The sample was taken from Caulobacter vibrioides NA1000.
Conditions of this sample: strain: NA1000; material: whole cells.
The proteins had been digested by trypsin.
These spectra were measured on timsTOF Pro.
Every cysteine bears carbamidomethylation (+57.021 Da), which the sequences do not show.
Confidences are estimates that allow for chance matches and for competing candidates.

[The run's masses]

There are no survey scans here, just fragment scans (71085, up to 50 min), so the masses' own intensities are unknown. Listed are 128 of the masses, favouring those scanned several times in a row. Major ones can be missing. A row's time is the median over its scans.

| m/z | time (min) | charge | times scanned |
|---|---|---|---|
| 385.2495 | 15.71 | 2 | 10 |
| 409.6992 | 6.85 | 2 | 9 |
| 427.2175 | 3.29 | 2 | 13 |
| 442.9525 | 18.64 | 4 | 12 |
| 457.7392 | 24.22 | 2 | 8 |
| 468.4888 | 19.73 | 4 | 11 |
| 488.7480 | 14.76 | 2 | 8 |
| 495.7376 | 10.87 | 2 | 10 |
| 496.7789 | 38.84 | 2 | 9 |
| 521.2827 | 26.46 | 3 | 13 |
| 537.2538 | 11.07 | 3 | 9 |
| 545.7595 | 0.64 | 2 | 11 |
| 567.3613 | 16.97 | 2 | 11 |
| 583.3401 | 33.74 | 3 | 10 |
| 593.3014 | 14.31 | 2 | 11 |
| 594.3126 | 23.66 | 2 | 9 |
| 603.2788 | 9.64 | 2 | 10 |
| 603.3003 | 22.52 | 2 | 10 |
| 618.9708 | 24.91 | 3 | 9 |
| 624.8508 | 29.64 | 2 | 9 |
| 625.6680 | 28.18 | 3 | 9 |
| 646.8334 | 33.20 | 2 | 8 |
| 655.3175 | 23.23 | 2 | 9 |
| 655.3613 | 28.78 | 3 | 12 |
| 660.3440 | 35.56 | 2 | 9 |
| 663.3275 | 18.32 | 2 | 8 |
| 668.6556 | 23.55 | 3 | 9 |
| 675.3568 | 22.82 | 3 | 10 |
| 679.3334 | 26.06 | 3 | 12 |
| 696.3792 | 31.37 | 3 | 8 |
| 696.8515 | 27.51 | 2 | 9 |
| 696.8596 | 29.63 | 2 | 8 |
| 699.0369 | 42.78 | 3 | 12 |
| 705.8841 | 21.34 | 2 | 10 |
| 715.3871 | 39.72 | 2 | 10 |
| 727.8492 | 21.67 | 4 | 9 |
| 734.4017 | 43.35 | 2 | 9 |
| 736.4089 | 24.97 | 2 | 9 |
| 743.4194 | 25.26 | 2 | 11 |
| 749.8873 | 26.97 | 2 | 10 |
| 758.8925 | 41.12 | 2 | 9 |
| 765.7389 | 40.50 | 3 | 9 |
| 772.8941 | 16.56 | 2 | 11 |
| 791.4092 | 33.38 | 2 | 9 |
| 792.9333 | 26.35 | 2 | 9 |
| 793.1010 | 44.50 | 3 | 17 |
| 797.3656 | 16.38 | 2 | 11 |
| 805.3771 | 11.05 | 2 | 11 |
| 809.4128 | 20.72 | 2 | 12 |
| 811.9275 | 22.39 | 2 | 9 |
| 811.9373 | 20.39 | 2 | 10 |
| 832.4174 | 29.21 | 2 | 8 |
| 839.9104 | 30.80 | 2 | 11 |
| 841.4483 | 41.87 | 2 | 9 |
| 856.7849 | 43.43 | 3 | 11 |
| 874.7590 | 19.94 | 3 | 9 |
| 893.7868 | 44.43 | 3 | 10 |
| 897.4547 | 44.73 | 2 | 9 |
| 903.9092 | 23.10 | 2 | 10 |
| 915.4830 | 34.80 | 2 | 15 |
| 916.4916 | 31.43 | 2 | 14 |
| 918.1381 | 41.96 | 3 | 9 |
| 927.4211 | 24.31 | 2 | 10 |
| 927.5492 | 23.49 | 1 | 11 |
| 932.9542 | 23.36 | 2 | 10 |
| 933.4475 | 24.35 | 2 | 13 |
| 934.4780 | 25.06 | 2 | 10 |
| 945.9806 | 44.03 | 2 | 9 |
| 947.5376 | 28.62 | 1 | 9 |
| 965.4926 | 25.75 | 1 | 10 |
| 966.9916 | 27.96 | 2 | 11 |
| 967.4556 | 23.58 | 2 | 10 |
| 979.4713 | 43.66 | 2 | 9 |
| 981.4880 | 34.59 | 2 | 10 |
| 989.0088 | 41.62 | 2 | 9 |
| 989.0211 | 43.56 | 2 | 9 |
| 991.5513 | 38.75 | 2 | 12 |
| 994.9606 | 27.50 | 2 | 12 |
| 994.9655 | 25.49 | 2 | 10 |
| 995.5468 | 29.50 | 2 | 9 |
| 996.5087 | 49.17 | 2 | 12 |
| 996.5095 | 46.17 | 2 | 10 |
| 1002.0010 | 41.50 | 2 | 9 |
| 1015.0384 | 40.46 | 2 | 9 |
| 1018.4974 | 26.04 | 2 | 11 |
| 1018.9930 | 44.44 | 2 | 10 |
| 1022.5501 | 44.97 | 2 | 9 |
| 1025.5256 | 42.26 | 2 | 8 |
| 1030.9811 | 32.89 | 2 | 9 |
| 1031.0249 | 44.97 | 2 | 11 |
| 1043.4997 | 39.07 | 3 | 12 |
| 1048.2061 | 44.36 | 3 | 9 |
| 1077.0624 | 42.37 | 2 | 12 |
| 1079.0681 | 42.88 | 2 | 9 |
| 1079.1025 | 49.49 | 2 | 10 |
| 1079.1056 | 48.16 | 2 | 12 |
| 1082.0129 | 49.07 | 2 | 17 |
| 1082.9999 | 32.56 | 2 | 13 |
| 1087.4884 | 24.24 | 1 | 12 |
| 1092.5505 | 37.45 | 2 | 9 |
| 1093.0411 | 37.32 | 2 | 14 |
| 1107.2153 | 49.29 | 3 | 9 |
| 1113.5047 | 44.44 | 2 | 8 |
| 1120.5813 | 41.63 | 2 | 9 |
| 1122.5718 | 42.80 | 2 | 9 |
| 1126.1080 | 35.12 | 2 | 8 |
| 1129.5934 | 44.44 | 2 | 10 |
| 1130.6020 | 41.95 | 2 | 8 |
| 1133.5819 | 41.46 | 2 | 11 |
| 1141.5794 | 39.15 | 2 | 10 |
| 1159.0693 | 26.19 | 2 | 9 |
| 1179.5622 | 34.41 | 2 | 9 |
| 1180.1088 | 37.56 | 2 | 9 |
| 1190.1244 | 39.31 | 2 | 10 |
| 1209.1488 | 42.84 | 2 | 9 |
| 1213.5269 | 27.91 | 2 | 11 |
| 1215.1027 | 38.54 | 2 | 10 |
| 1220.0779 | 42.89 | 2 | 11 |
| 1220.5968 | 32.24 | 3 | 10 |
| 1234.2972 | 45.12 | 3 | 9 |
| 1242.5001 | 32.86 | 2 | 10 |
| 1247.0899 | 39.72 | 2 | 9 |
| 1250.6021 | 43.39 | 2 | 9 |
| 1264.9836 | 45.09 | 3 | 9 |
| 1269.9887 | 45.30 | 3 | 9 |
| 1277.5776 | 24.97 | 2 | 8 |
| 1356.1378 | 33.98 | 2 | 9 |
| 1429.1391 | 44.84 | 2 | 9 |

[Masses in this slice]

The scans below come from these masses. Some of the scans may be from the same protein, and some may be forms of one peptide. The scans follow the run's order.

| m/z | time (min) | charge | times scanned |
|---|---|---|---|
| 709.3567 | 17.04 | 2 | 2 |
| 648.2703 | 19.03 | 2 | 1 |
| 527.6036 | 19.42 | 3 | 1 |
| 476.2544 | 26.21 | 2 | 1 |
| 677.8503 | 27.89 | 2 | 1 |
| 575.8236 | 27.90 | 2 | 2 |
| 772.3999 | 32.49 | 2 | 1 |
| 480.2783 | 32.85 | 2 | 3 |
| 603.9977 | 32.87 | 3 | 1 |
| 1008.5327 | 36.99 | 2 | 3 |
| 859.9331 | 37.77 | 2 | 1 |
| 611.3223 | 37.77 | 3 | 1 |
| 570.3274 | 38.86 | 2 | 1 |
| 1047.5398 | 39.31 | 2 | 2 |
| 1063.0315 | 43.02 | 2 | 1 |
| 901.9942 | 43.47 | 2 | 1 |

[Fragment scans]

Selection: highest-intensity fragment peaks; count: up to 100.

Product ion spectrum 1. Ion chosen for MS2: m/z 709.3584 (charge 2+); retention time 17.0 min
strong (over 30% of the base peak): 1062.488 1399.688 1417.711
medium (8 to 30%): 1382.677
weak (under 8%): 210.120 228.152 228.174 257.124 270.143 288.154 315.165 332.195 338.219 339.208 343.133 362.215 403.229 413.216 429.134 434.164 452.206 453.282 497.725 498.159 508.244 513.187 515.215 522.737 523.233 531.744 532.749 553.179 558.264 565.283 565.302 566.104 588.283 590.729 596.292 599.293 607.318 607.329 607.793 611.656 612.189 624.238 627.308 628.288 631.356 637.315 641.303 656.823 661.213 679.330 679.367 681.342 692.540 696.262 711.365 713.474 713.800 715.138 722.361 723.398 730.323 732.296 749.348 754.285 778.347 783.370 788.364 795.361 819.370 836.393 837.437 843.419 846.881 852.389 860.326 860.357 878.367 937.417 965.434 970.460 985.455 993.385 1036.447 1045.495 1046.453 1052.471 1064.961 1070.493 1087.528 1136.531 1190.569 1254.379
Peaks accounted for:
* 210.120 = b2-H2O
* 257.124 = internal-AQG
* 315.165 = y3-NH3
* 332.195 = y3
* 338.219 = b3-H2O
* 339.208 = b3-NH3
* 403.229 = y4
* 434.164 = internal-DNGF
* 453.282 = b4
* 508.244 = b9++
* 522.737 = y10-H2O++
* 523.233 = y10-NH3++
* 531.744 = y10++
* 565.302 = b5-NH3
* 607.318 = y6
* 607.793 = b11++
* 627.308 = b12-H2O++
* 679.330 = b6-H2O
* 819.370 = y8-NH3
* 836.393 = y8
* 965.434 = y9
* 1062.488 = y10
* 1190.569 = y11
* 1417.711 = prec
Match: QVKPEDNGFAQGK
Conf.: 99%
Source protein: Phosphomethylpyrimidine synthase (thiC, B8GX84)

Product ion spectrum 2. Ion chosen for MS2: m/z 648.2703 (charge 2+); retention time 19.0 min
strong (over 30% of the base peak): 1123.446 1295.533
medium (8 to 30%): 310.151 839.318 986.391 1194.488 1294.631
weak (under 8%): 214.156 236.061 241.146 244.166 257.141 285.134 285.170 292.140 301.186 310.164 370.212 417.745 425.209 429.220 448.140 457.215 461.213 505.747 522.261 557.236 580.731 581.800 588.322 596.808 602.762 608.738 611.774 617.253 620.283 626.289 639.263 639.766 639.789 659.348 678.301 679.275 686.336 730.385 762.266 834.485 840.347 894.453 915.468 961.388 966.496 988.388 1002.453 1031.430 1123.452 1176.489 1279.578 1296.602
Peaks accounted for:
* 244.166 = y2
* 257.141 = internal-HF-CO
* 285.134 = internal-HF
* 292.140 = b3-H2O
* 301.186 = y3
* 310.151 = b3
* 457.215 = b4
* 461.213 = y4
* 617.253 = b5
* 639.263 = prec-H2O++
* 639.766 = prec-NH3++
* 839.318 = y7
* 986.391 = y8
* 1123.446 = y9
* 1176.489 = y10-H2O
* 1194.488 = y10
* 1295.533 = prec
Match: TAHFCSMCGPK
Conf.: 99%
Source protein: Phosphomethylpyrimidine synthase (thiC, B8GX84)

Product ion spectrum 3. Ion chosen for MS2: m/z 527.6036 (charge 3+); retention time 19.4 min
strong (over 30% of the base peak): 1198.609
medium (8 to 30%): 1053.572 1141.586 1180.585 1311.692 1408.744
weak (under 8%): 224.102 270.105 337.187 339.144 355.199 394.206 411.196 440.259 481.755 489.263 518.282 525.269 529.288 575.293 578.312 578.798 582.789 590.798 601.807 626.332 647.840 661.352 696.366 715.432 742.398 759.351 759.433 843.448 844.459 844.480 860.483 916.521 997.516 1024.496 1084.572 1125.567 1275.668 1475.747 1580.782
Peaks accounted for:
* 270.105 = b3
* 339.144 = internal-GGSH
* 440.259 = y4
* 489.263 = y14+++
* 590.798 = y11-H2O++
* 647.840 = y12-NH3++
* 696.366 = y13-NH3++
* 742.398 = y6-NH3
* 759.433 = y6
* 843.448 = y7-NH3
* 860.483 = y7
* 997.516 = y8
* 1084.572 = y9
* 1141.586 = y10
* 1180.585 = y11-H2O
* 1198.609 = y11
* 1311.692 = y12
* 1408.744 = y13
Match: DGPIGGSHTYRPPAR
Conf.: 80%
Not ruled out: DGPLGGSHTYRPPAR (prob. 15%)
Source protein: Outer membrane pilus secretion channel CpaC (cpaC, A0A0H3CC36)

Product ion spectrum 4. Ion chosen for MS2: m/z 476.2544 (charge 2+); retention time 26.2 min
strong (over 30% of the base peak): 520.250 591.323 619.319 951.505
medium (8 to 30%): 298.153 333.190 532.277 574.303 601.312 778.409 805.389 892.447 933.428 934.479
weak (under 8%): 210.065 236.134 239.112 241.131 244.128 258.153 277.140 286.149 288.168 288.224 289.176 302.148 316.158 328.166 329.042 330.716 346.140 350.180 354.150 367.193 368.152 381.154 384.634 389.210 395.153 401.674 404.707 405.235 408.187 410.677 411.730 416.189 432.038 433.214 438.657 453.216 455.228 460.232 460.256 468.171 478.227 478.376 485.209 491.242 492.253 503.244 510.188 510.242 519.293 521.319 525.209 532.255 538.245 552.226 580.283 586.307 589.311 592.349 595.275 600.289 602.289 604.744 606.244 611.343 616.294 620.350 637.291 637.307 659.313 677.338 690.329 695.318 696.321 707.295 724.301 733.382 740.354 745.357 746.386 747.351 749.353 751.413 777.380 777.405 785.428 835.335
Peaks accounted for:
* 258.153 = a2
* 286.149 = b2
* 316.158 = y2-NH3
* 333.190 = y2
* 416.189 = b3-NH3
* 433.214 = b3
* 492.253 = a4
* 519.293 = y4
* 520.250 = b4
* 591.323 = a5
* 601.312 = b5-H2O
* 602.289 = b5-NH3
* 619.319 = b5
* 777.405 = y6-H2O
* 805.389 = b6
* 951.505 = prec
Match: REFSVWK
Conf.: 90%
Source protein: Esterase lipase family protein (CCNA_00037, A0A0H3C2K6)

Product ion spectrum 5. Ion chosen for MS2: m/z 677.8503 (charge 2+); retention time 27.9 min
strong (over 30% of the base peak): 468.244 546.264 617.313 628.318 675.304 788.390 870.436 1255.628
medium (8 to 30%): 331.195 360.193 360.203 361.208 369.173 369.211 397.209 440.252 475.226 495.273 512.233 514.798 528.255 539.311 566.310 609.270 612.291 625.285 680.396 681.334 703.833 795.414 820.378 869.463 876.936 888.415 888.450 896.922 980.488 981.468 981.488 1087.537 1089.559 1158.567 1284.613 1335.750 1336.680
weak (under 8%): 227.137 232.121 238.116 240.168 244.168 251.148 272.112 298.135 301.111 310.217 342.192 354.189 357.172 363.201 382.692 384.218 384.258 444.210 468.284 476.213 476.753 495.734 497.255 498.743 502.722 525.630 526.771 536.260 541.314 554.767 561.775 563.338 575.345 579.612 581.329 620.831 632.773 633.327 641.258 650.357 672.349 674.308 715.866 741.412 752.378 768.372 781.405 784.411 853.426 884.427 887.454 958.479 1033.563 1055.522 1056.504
Peaks accounted for:
* 240.168 = a3
* 360.203 = y3
* 369.211 = a4
* 397.209 = b4
* 440.252 = a5
* 468.244 = b5
* 475.226 = y4
* 546.264 = y5
* 581.329 = internal-PAEAVL
* 628.318 = y12++
* 675.304 = y6
* 680.396 = b7
* 788.390 = y7
* 870.436 = y8-NH3
* 887.454 = y8
* 1087.537 = y10
* 1158.567 = y11
* 1255.628 = y12
Match: VPAEAVLEAN[+0.9840]GQR
Conf.: 95%
Source protein: Periplasmic multidrug efflux lipoprotein (CCNA_03218, A0A0H3CCK1)

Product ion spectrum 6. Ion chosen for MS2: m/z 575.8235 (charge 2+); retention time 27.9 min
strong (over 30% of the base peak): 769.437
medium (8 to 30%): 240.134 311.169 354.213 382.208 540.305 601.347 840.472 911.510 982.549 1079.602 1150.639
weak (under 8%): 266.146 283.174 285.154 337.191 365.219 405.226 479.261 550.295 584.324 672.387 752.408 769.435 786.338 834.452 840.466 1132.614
Peaks accounted for:
* 240.134 = b3
* 283.174 = a4
* 311.169 = b4
* 354.213 = a5
* 365.219 = internal-PAPV
* 382.208 = b5
* 405.226 = y3
* 479.261 = b6
* 540.305 = y11++
* 550.295 = b7
* 584.324 = y5-NH3
* 601.347 = y5
* 672.387 = y6
* 752.408 = y7-NH3
* 769.437 = y7
* 840.472 = y8
* 911.510 = y9
* 982.549 = y10
* 1079.602 = y11
* 1150.639 = prec
Match: APAAAPAPVMVR
Conf.: 99%
Source protein: Outer membrane pilus secretion channel CpaC (cpaC, A0A0H3CC36)

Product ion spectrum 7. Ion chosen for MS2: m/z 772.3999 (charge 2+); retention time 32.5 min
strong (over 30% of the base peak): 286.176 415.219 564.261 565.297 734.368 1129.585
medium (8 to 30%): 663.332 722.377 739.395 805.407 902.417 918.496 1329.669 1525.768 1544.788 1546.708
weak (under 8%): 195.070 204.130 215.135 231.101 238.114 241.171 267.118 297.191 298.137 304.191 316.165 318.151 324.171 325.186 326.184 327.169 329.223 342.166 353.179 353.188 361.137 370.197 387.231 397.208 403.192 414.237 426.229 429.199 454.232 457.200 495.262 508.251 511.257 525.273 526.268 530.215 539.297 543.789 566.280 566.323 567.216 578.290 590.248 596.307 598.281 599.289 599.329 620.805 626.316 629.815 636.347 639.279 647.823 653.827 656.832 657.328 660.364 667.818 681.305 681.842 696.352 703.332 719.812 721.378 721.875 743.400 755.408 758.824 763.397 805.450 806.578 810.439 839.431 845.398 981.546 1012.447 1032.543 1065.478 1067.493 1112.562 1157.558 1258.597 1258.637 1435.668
Peaks accounted for:
* 204.130 = y2
* 215.135 = b2
* 286.176 = b3
* 325.186 = internal-PNL
* 361.137 = internal-SGES
* 397.208 = b4-H2O
* 415.219 = b4
* 454.232 = internal-EPNL
* 508.251 = y11-NH3++
* 564.261 = y6
* 565.297 = y12++
* 620.805 = y13-H2O++
* 626.316 = b6
* 629.815 = y13++
* 656.832 = y14-NH3++
* 657.328 = y14-NH3++ isotope
* 663.332 = y7
* 721.378 = b7-H2O
* 721.875 = y15++
* 722.377 = b7-NH3
* 734.368 = y8
* 739.395 = b7
* 763.397 = prec-H2O++
* 805.407 = y9
* 810.439 = b8
* 918.496 = y10
* 1032.543 = y11
* 1112.562 = y12-NH3
* 1129.585 = y12
* 1258.637 = y13
* 1329.669 = y14
Match: TLAEPNLAAVSGESGK
Conf.: 99%
Source protein: Outer membrane pilus secretion channel CpaC (cpaC, A0A0H3CC36)

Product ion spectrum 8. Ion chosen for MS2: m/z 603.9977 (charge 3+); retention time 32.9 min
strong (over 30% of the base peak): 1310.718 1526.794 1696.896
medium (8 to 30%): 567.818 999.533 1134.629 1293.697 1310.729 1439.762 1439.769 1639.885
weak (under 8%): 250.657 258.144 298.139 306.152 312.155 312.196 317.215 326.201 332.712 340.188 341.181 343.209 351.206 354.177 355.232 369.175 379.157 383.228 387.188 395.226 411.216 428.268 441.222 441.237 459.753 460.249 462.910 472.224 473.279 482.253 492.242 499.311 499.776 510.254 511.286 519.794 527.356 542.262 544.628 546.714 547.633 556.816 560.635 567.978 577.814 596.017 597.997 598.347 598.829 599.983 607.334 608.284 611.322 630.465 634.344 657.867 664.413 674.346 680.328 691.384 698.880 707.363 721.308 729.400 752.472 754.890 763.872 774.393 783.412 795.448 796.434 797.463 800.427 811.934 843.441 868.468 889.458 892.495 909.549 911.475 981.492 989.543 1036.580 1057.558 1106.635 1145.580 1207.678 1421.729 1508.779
Peaks accounted for:
* 258.144 = internal-GIS
* 383.228 = internal-PTLA
* 387.188 = internal-GISE
* 428.268 = y3
* 441.237 = internal-EPTL
* 499.311 = y4
* 511.286 = internal-PTLAQ
* 556.816 = y10++
* 597.997 = prec-H2O+++
* 598.829 = y11-NH3++
* 607.334 = y11++
* 611.322 = y5-NH3
* 729.400 = y6
* 754.890 = y14-H2O++
* 783.412 = y7-NH3
* 800.427 = y7
* 811.934 = y15-NH3++
* 911.475 = y8-NH3
* 999.533 = y9
* 1293.697 = y12-NH3
* 1310.718 = y12
* 1439.762 = y13
* 1508.779 = y14-H2O
* 1526.794 = y14
* 1639.885 = y15
* 1696.896 = y16
Match: LGISEPTLAQATEARPR
Conf.: 99%
Source protein: Tryptophan halogenase (CCNA_02897, A0A0H3CDD3)

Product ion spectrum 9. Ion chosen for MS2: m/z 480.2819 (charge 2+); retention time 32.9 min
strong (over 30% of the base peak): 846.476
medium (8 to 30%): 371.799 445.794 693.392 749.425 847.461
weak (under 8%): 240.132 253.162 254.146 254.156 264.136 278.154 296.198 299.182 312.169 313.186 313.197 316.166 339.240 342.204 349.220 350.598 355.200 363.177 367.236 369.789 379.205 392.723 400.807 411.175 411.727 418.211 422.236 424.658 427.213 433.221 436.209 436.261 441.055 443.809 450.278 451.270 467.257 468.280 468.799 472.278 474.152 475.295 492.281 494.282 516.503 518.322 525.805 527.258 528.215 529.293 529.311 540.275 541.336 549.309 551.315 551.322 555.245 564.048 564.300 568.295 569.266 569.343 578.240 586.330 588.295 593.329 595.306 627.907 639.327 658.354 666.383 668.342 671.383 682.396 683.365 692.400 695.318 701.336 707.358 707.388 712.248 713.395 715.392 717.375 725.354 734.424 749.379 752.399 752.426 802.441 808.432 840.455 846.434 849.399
Peaks accounted for:
* 278.154 = y2
* 339.240 = a4
* 349.220 = b4-H2O
* 367.236 = b4
* 379.205 = y3
* 468.280 = internal-PGVLT
* 593.329 = y5
* 692.400 = y6
* 749.425 = y7
* 846.476 = y8
Match: IPGVLTTMK
Conf.: 98%
Source protein: Periplasmic multidrug efflux lipoprotein (CCNA_03218, A0A0H3CCK1)

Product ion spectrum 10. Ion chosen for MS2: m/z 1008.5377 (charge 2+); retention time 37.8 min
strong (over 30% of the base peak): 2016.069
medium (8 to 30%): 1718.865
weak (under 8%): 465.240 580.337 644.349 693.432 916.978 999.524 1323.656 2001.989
Peaks accounted for:
* 580.337 = b6
* 644.349 = y6
* 693.432 = b7
* 999.524 = prec-H2O++
* 1323.656 = y12
* 1718.865 = y16
* 2016.069 = prec
Match: AIIPANINHGELEPMAIGR
Conf.: 60%
Source protein: Phosphomethylpyrimidine synthase (thiC, B8GX84), if the peptide is right

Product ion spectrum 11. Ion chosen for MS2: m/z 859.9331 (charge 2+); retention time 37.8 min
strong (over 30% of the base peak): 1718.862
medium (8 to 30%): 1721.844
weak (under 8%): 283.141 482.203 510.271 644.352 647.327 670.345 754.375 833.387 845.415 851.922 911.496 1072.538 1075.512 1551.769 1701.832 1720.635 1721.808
Peaks accounted for:
* 283.141 = b3
* 510.271 = b5
* 644.352 = y6
* 647.327 = b6
* 833.387 = b8
* 1072.538 = y10
* 1075.512 = b10
* 1718.862 = prec
Match: PANINHGELEPMAIGR
Conf.: 90%
Source protein: Phosphomethylpyrimidine synthase (thiC, B8GX84)

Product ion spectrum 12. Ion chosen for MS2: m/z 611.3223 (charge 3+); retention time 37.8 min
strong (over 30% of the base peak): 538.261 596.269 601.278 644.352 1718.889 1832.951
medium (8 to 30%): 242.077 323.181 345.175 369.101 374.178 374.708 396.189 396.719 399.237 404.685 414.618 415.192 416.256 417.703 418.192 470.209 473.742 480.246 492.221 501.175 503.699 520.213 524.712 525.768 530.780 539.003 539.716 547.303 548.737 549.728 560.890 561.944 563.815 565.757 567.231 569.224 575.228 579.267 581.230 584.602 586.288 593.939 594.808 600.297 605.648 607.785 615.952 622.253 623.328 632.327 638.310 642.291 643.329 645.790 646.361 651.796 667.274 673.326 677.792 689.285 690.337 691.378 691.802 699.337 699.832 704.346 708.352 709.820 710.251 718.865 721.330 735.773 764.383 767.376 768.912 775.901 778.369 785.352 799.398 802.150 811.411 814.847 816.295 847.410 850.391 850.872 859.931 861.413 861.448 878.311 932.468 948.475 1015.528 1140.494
Peaks accounted for:
* 399.237 = y4-NH3
* 416.256 = y4
* 473.742 = b9++
* 547.303 = y5
* 586.288 = b11-NH3++
* 594.808 = b11++
* 605.648 = prec-NH3+++
* 643.329 = b12++
* 644.352 = y6
* 699.832 = b13-H2O++
* 718.865 = y13++
* 767.376 = y14-NH3++
* 775.901 = y14++
* 811.411 = y15++
* 859.931 = y16++
* 1015.528 = y9
* 1718.889 = y16
Match: IPANINHGELEPMAIGR
Conf.: 99%
Source protein: Phosphomethylpyrimidine synthase (thiC, B8GX84)

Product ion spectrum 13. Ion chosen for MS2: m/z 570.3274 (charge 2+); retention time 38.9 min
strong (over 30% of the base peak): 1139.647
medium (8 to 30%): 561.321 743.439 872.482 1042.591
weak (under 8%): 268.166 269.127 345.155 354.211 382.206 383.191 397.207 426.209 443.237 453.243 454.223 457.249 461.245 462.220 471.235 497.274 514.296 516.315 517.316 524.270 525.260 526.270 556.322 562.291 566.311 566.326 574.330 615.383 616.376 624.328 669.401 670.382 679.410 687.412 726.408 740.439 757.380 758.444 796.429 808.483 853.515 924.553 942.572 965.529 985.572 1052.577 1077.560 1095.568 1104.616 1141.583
Peaks accounted for:
* 268.166 = b3
* 397.207 = b4
* 497.274 = a5
* 516.315 = y4
* 525.260 = b5
* 561.321 = prec-H2O++
* 615.383 = y5
* 624.328 = b6
* 726.408 = y6-NH3
* 743.439 = y6
* 872.482 = y7
* 965.529 = b9
* 985.572 = y8
* 1042.591 = y9
* 1139.647 = prec
Match: PGLEQVEVIR
Conf.: 99%
Source protein: tRNA uridine 5-carboxymethylaminomethyl modification enzyme MnmG (mnmG, B8GW33)

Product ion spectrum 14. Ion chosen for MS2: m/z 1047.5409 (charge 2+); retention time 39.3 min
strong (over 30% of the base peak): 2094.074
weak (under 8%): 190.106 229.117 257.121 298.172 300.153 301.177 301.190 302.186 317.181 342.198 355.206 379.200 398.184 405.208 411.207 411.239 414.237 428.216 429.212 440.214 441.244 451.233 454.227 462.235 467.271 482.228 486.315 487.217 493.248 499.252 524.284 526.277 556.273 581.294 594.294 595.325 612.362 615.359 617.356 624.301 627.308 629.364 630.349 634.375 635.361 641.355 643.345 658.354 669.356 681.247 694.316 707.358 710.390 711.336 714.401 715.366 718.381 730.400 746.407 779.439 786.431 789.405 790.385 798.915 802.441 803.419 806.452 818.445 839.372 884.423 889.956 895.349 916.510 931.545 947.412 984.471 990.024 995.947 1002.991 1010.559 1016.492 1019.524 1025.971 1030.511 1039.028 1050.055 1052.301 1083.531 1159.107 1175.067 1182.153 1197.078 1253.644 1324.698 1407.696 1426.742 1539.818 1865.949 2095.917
Peaks accounted for:
* 229.117 = b2
* 300.153 = b3
* 301.190 = y3
* 428.216 = b4
* 482.228 = b5-NH3
* 499.252 = b5
* 556.273 = b6
* 669.356 = b7
* 789.405 = y15-H2O++
* 990.024 = y19++
* 1039.028 = prec-NH3++
* 1253.644 = y11
* 1324.698 = y12
* 1407.696 = y13-H2O
* 1865.949 = y18
* 2094.074 = prec
Match: DLAQAGLTAYCPSLFGKPGK
Conf.: 90%
Source protein: Esterase lipase family protein (CCNA_00037, A0A0H3C2K6)

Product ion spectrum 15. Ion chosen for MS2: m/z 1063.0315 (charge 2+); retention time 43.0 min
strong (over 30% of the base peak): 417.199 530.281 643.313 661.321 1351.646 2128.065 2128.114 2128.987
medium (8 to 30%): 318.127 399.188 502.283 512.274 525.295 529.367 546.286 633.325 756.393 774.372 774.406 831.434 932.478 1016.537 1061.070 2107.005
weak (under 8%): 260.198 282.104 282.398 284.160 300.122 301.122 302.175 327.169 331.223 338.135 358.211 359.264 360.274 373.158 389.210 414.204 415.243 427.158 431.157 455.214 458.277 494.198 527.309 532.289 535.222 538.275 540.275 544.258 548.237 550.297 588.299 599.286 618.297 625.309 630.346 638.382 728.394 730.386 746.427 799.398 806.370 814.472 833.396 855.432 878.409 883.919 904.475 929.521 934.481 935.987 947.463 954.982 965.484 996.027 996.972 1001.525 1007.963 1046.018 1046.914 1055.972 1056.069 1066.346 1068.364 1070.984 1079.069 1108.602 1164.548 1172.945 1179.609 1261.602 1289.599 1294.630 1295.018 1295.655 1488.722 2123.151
Peaks accounted for:
* 260.198 = y2
* 300.122 = b3-H2O
* 318.127 = b3
* 359.264 = y3
* 399.188 = b4-H2O
* 417.199 = b4
* 502.283 = a5
* 512.274 = b5-H2O
* 529.367 = y5
* 530.281 = b5
* 633.325 = a6
* 643.313 = b6-H2O
* 661.321 = b6
* 756.393 = b7-H2O
* 774.406 = b7
* 831.434 = b8
* 904.475 = y17++
* 929.521 = y9
* 954.982 = y18++
* 1016.537 = y10
* 1179.609 = y11
* 1294.630 = y12
* 1351.646 = y13
Match: DTTVLMIGDYSNGNDGLVLK
Conf.: 99%
Source protein: ABC transporter substrate-binding protein (CCNA_01909, A0A0H3C925)

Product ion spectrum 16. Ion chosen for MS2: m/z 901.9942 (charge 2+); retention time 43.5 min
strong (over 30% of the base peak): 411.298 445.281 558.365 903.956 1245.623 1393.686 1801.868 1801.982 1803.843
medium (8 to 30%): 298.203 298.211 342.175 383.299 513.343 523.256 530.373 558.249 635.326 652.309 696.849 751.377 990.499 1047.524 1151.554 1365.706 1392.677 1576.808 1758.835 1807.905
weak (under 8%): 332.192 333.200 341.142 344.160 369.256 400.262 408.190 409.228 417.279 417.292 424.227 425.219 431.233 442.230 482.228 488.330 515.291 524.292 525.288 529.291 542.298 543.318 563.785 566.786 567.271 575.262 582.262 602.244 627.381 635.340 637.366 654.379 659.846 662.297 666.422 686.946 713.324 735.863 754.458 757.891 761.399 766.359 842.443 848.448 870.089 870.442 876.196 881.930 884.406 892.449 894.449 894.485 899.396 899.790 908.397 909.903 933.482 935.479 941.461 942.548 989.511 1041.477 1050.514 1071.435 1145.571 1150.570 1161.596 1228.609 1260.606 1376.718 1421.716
Peaks accounted for:
* 298.211 = b3
* 383.299 = a4
* 411.298 = b4
* 445.281 = internal-IALF
* 530.373 = a5
* 558.365 = b5
* 652.309 = y5
* 696.849 = y13++
* 751.377 = y6
* 990.499 = y9
* 1047.524 = y10
* 1228.609 = y12-NH3
* 1245.623 = y12
* 1392.677 = y13
* 1576.808 = y15
Match: LIALFPTGPAAVAEYNR
Conf.: 99%
Source protein: Tryptophan halogenase (CCNA_02897, A0A0H3CDD3)

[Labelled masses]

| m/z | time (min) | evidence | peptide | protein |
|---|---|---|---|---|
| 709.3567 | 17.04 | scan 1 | QVKPEDNGFAQGK | thiC |
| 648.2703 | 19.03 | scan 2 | TAHFCSMCGPK | thiC |
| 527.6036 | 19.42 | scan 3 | DGPIGGSHTYRPPAR (I or L uncertain) | cpaC |
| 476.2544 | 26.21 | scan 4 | REFSVWK | Esterase lipase family protein (A0A0H3C2K6) |
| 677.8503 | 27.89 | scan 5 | VPAEAVLEAN[+0.9840]GQR | Periplasmic multidrug efflux lipoprotein (A0A0H3CCK1) |
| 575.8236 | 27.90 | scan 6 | APAAAPAPVMVR | cpaC |
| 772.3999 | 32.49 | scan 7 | TLAEPNLAAVSGESGK | cpaC |
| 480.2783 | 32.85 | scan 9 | IPGVLTTMK | Periplasmic multidrug efflux lipoprotein (A0A0H3CCK1) |
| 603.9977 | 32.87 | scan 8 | LGISEPTLAQATEARPR | Tryptophan halogenase (A0A0H3CDD3) |
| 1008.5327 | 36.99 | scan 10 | AIIPANINHGELEPMAIGR (uncertain) | thiC, if the peptide is right |
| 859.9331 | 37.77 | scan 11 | PANINHGELEPMAIGR | thiC |
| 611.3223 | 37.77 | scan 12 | IPANINHGELEPMAIGR | thiC |
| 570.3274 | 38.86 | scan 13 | PGLEQVEVIR | mnmG |
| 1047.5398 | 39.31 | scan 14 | DLAQAGLTAYCPSLFGKPGK | Esterase lipase family protein (A0A0H3C2K6) |
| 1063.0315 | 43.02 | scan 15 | DTTVLMIGDYSNGNDGLVLK | ABC transporter substrate-binding protein (A0A0H3C925) |
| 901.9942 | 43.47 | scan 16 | LIALFPTGPAAVAEYNR | Tryptophan halogenase (A0A0H3CDD3) |

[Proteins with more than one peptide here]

- Scans 1, 2, 11 and 12: 4 peptides of Phosphomethylpyrimidine synthase (thiC, B8GX84). These scans cover residues 97-109, 194-210 and 557-567 of its 612 residues. Scan 10 may belong here too.
- Scans 3, 6 and 7: 3 peptides of Outer membrane pilus secretion channel CpaC (cpaC, A0A0H3CC36). These scans cover residues 40-54, 58-69 and 346-361 of its 560 residues.
- Scans 4 and 14: 2 peptides of Esterase lipase family protein (CCNA_00037, A0A0H3C2K6). These scans cover residues 52-71 and 90-96 of its 262 residues.
- Scans 5 and 9: 2 peptides of Periplasmic multidrug efflux lipoprotein (CCNA_03218, A0A0H3CCK1). These scans cover residues 72-80 and 285-297 of its 358 residues.
- Scans 8 and 16: 2 peptides of Tryptophan halogenase (CCNA_02897, A0A0H3CDD3). These scans cover residues 56-72 and 258-274 of its 374 residues.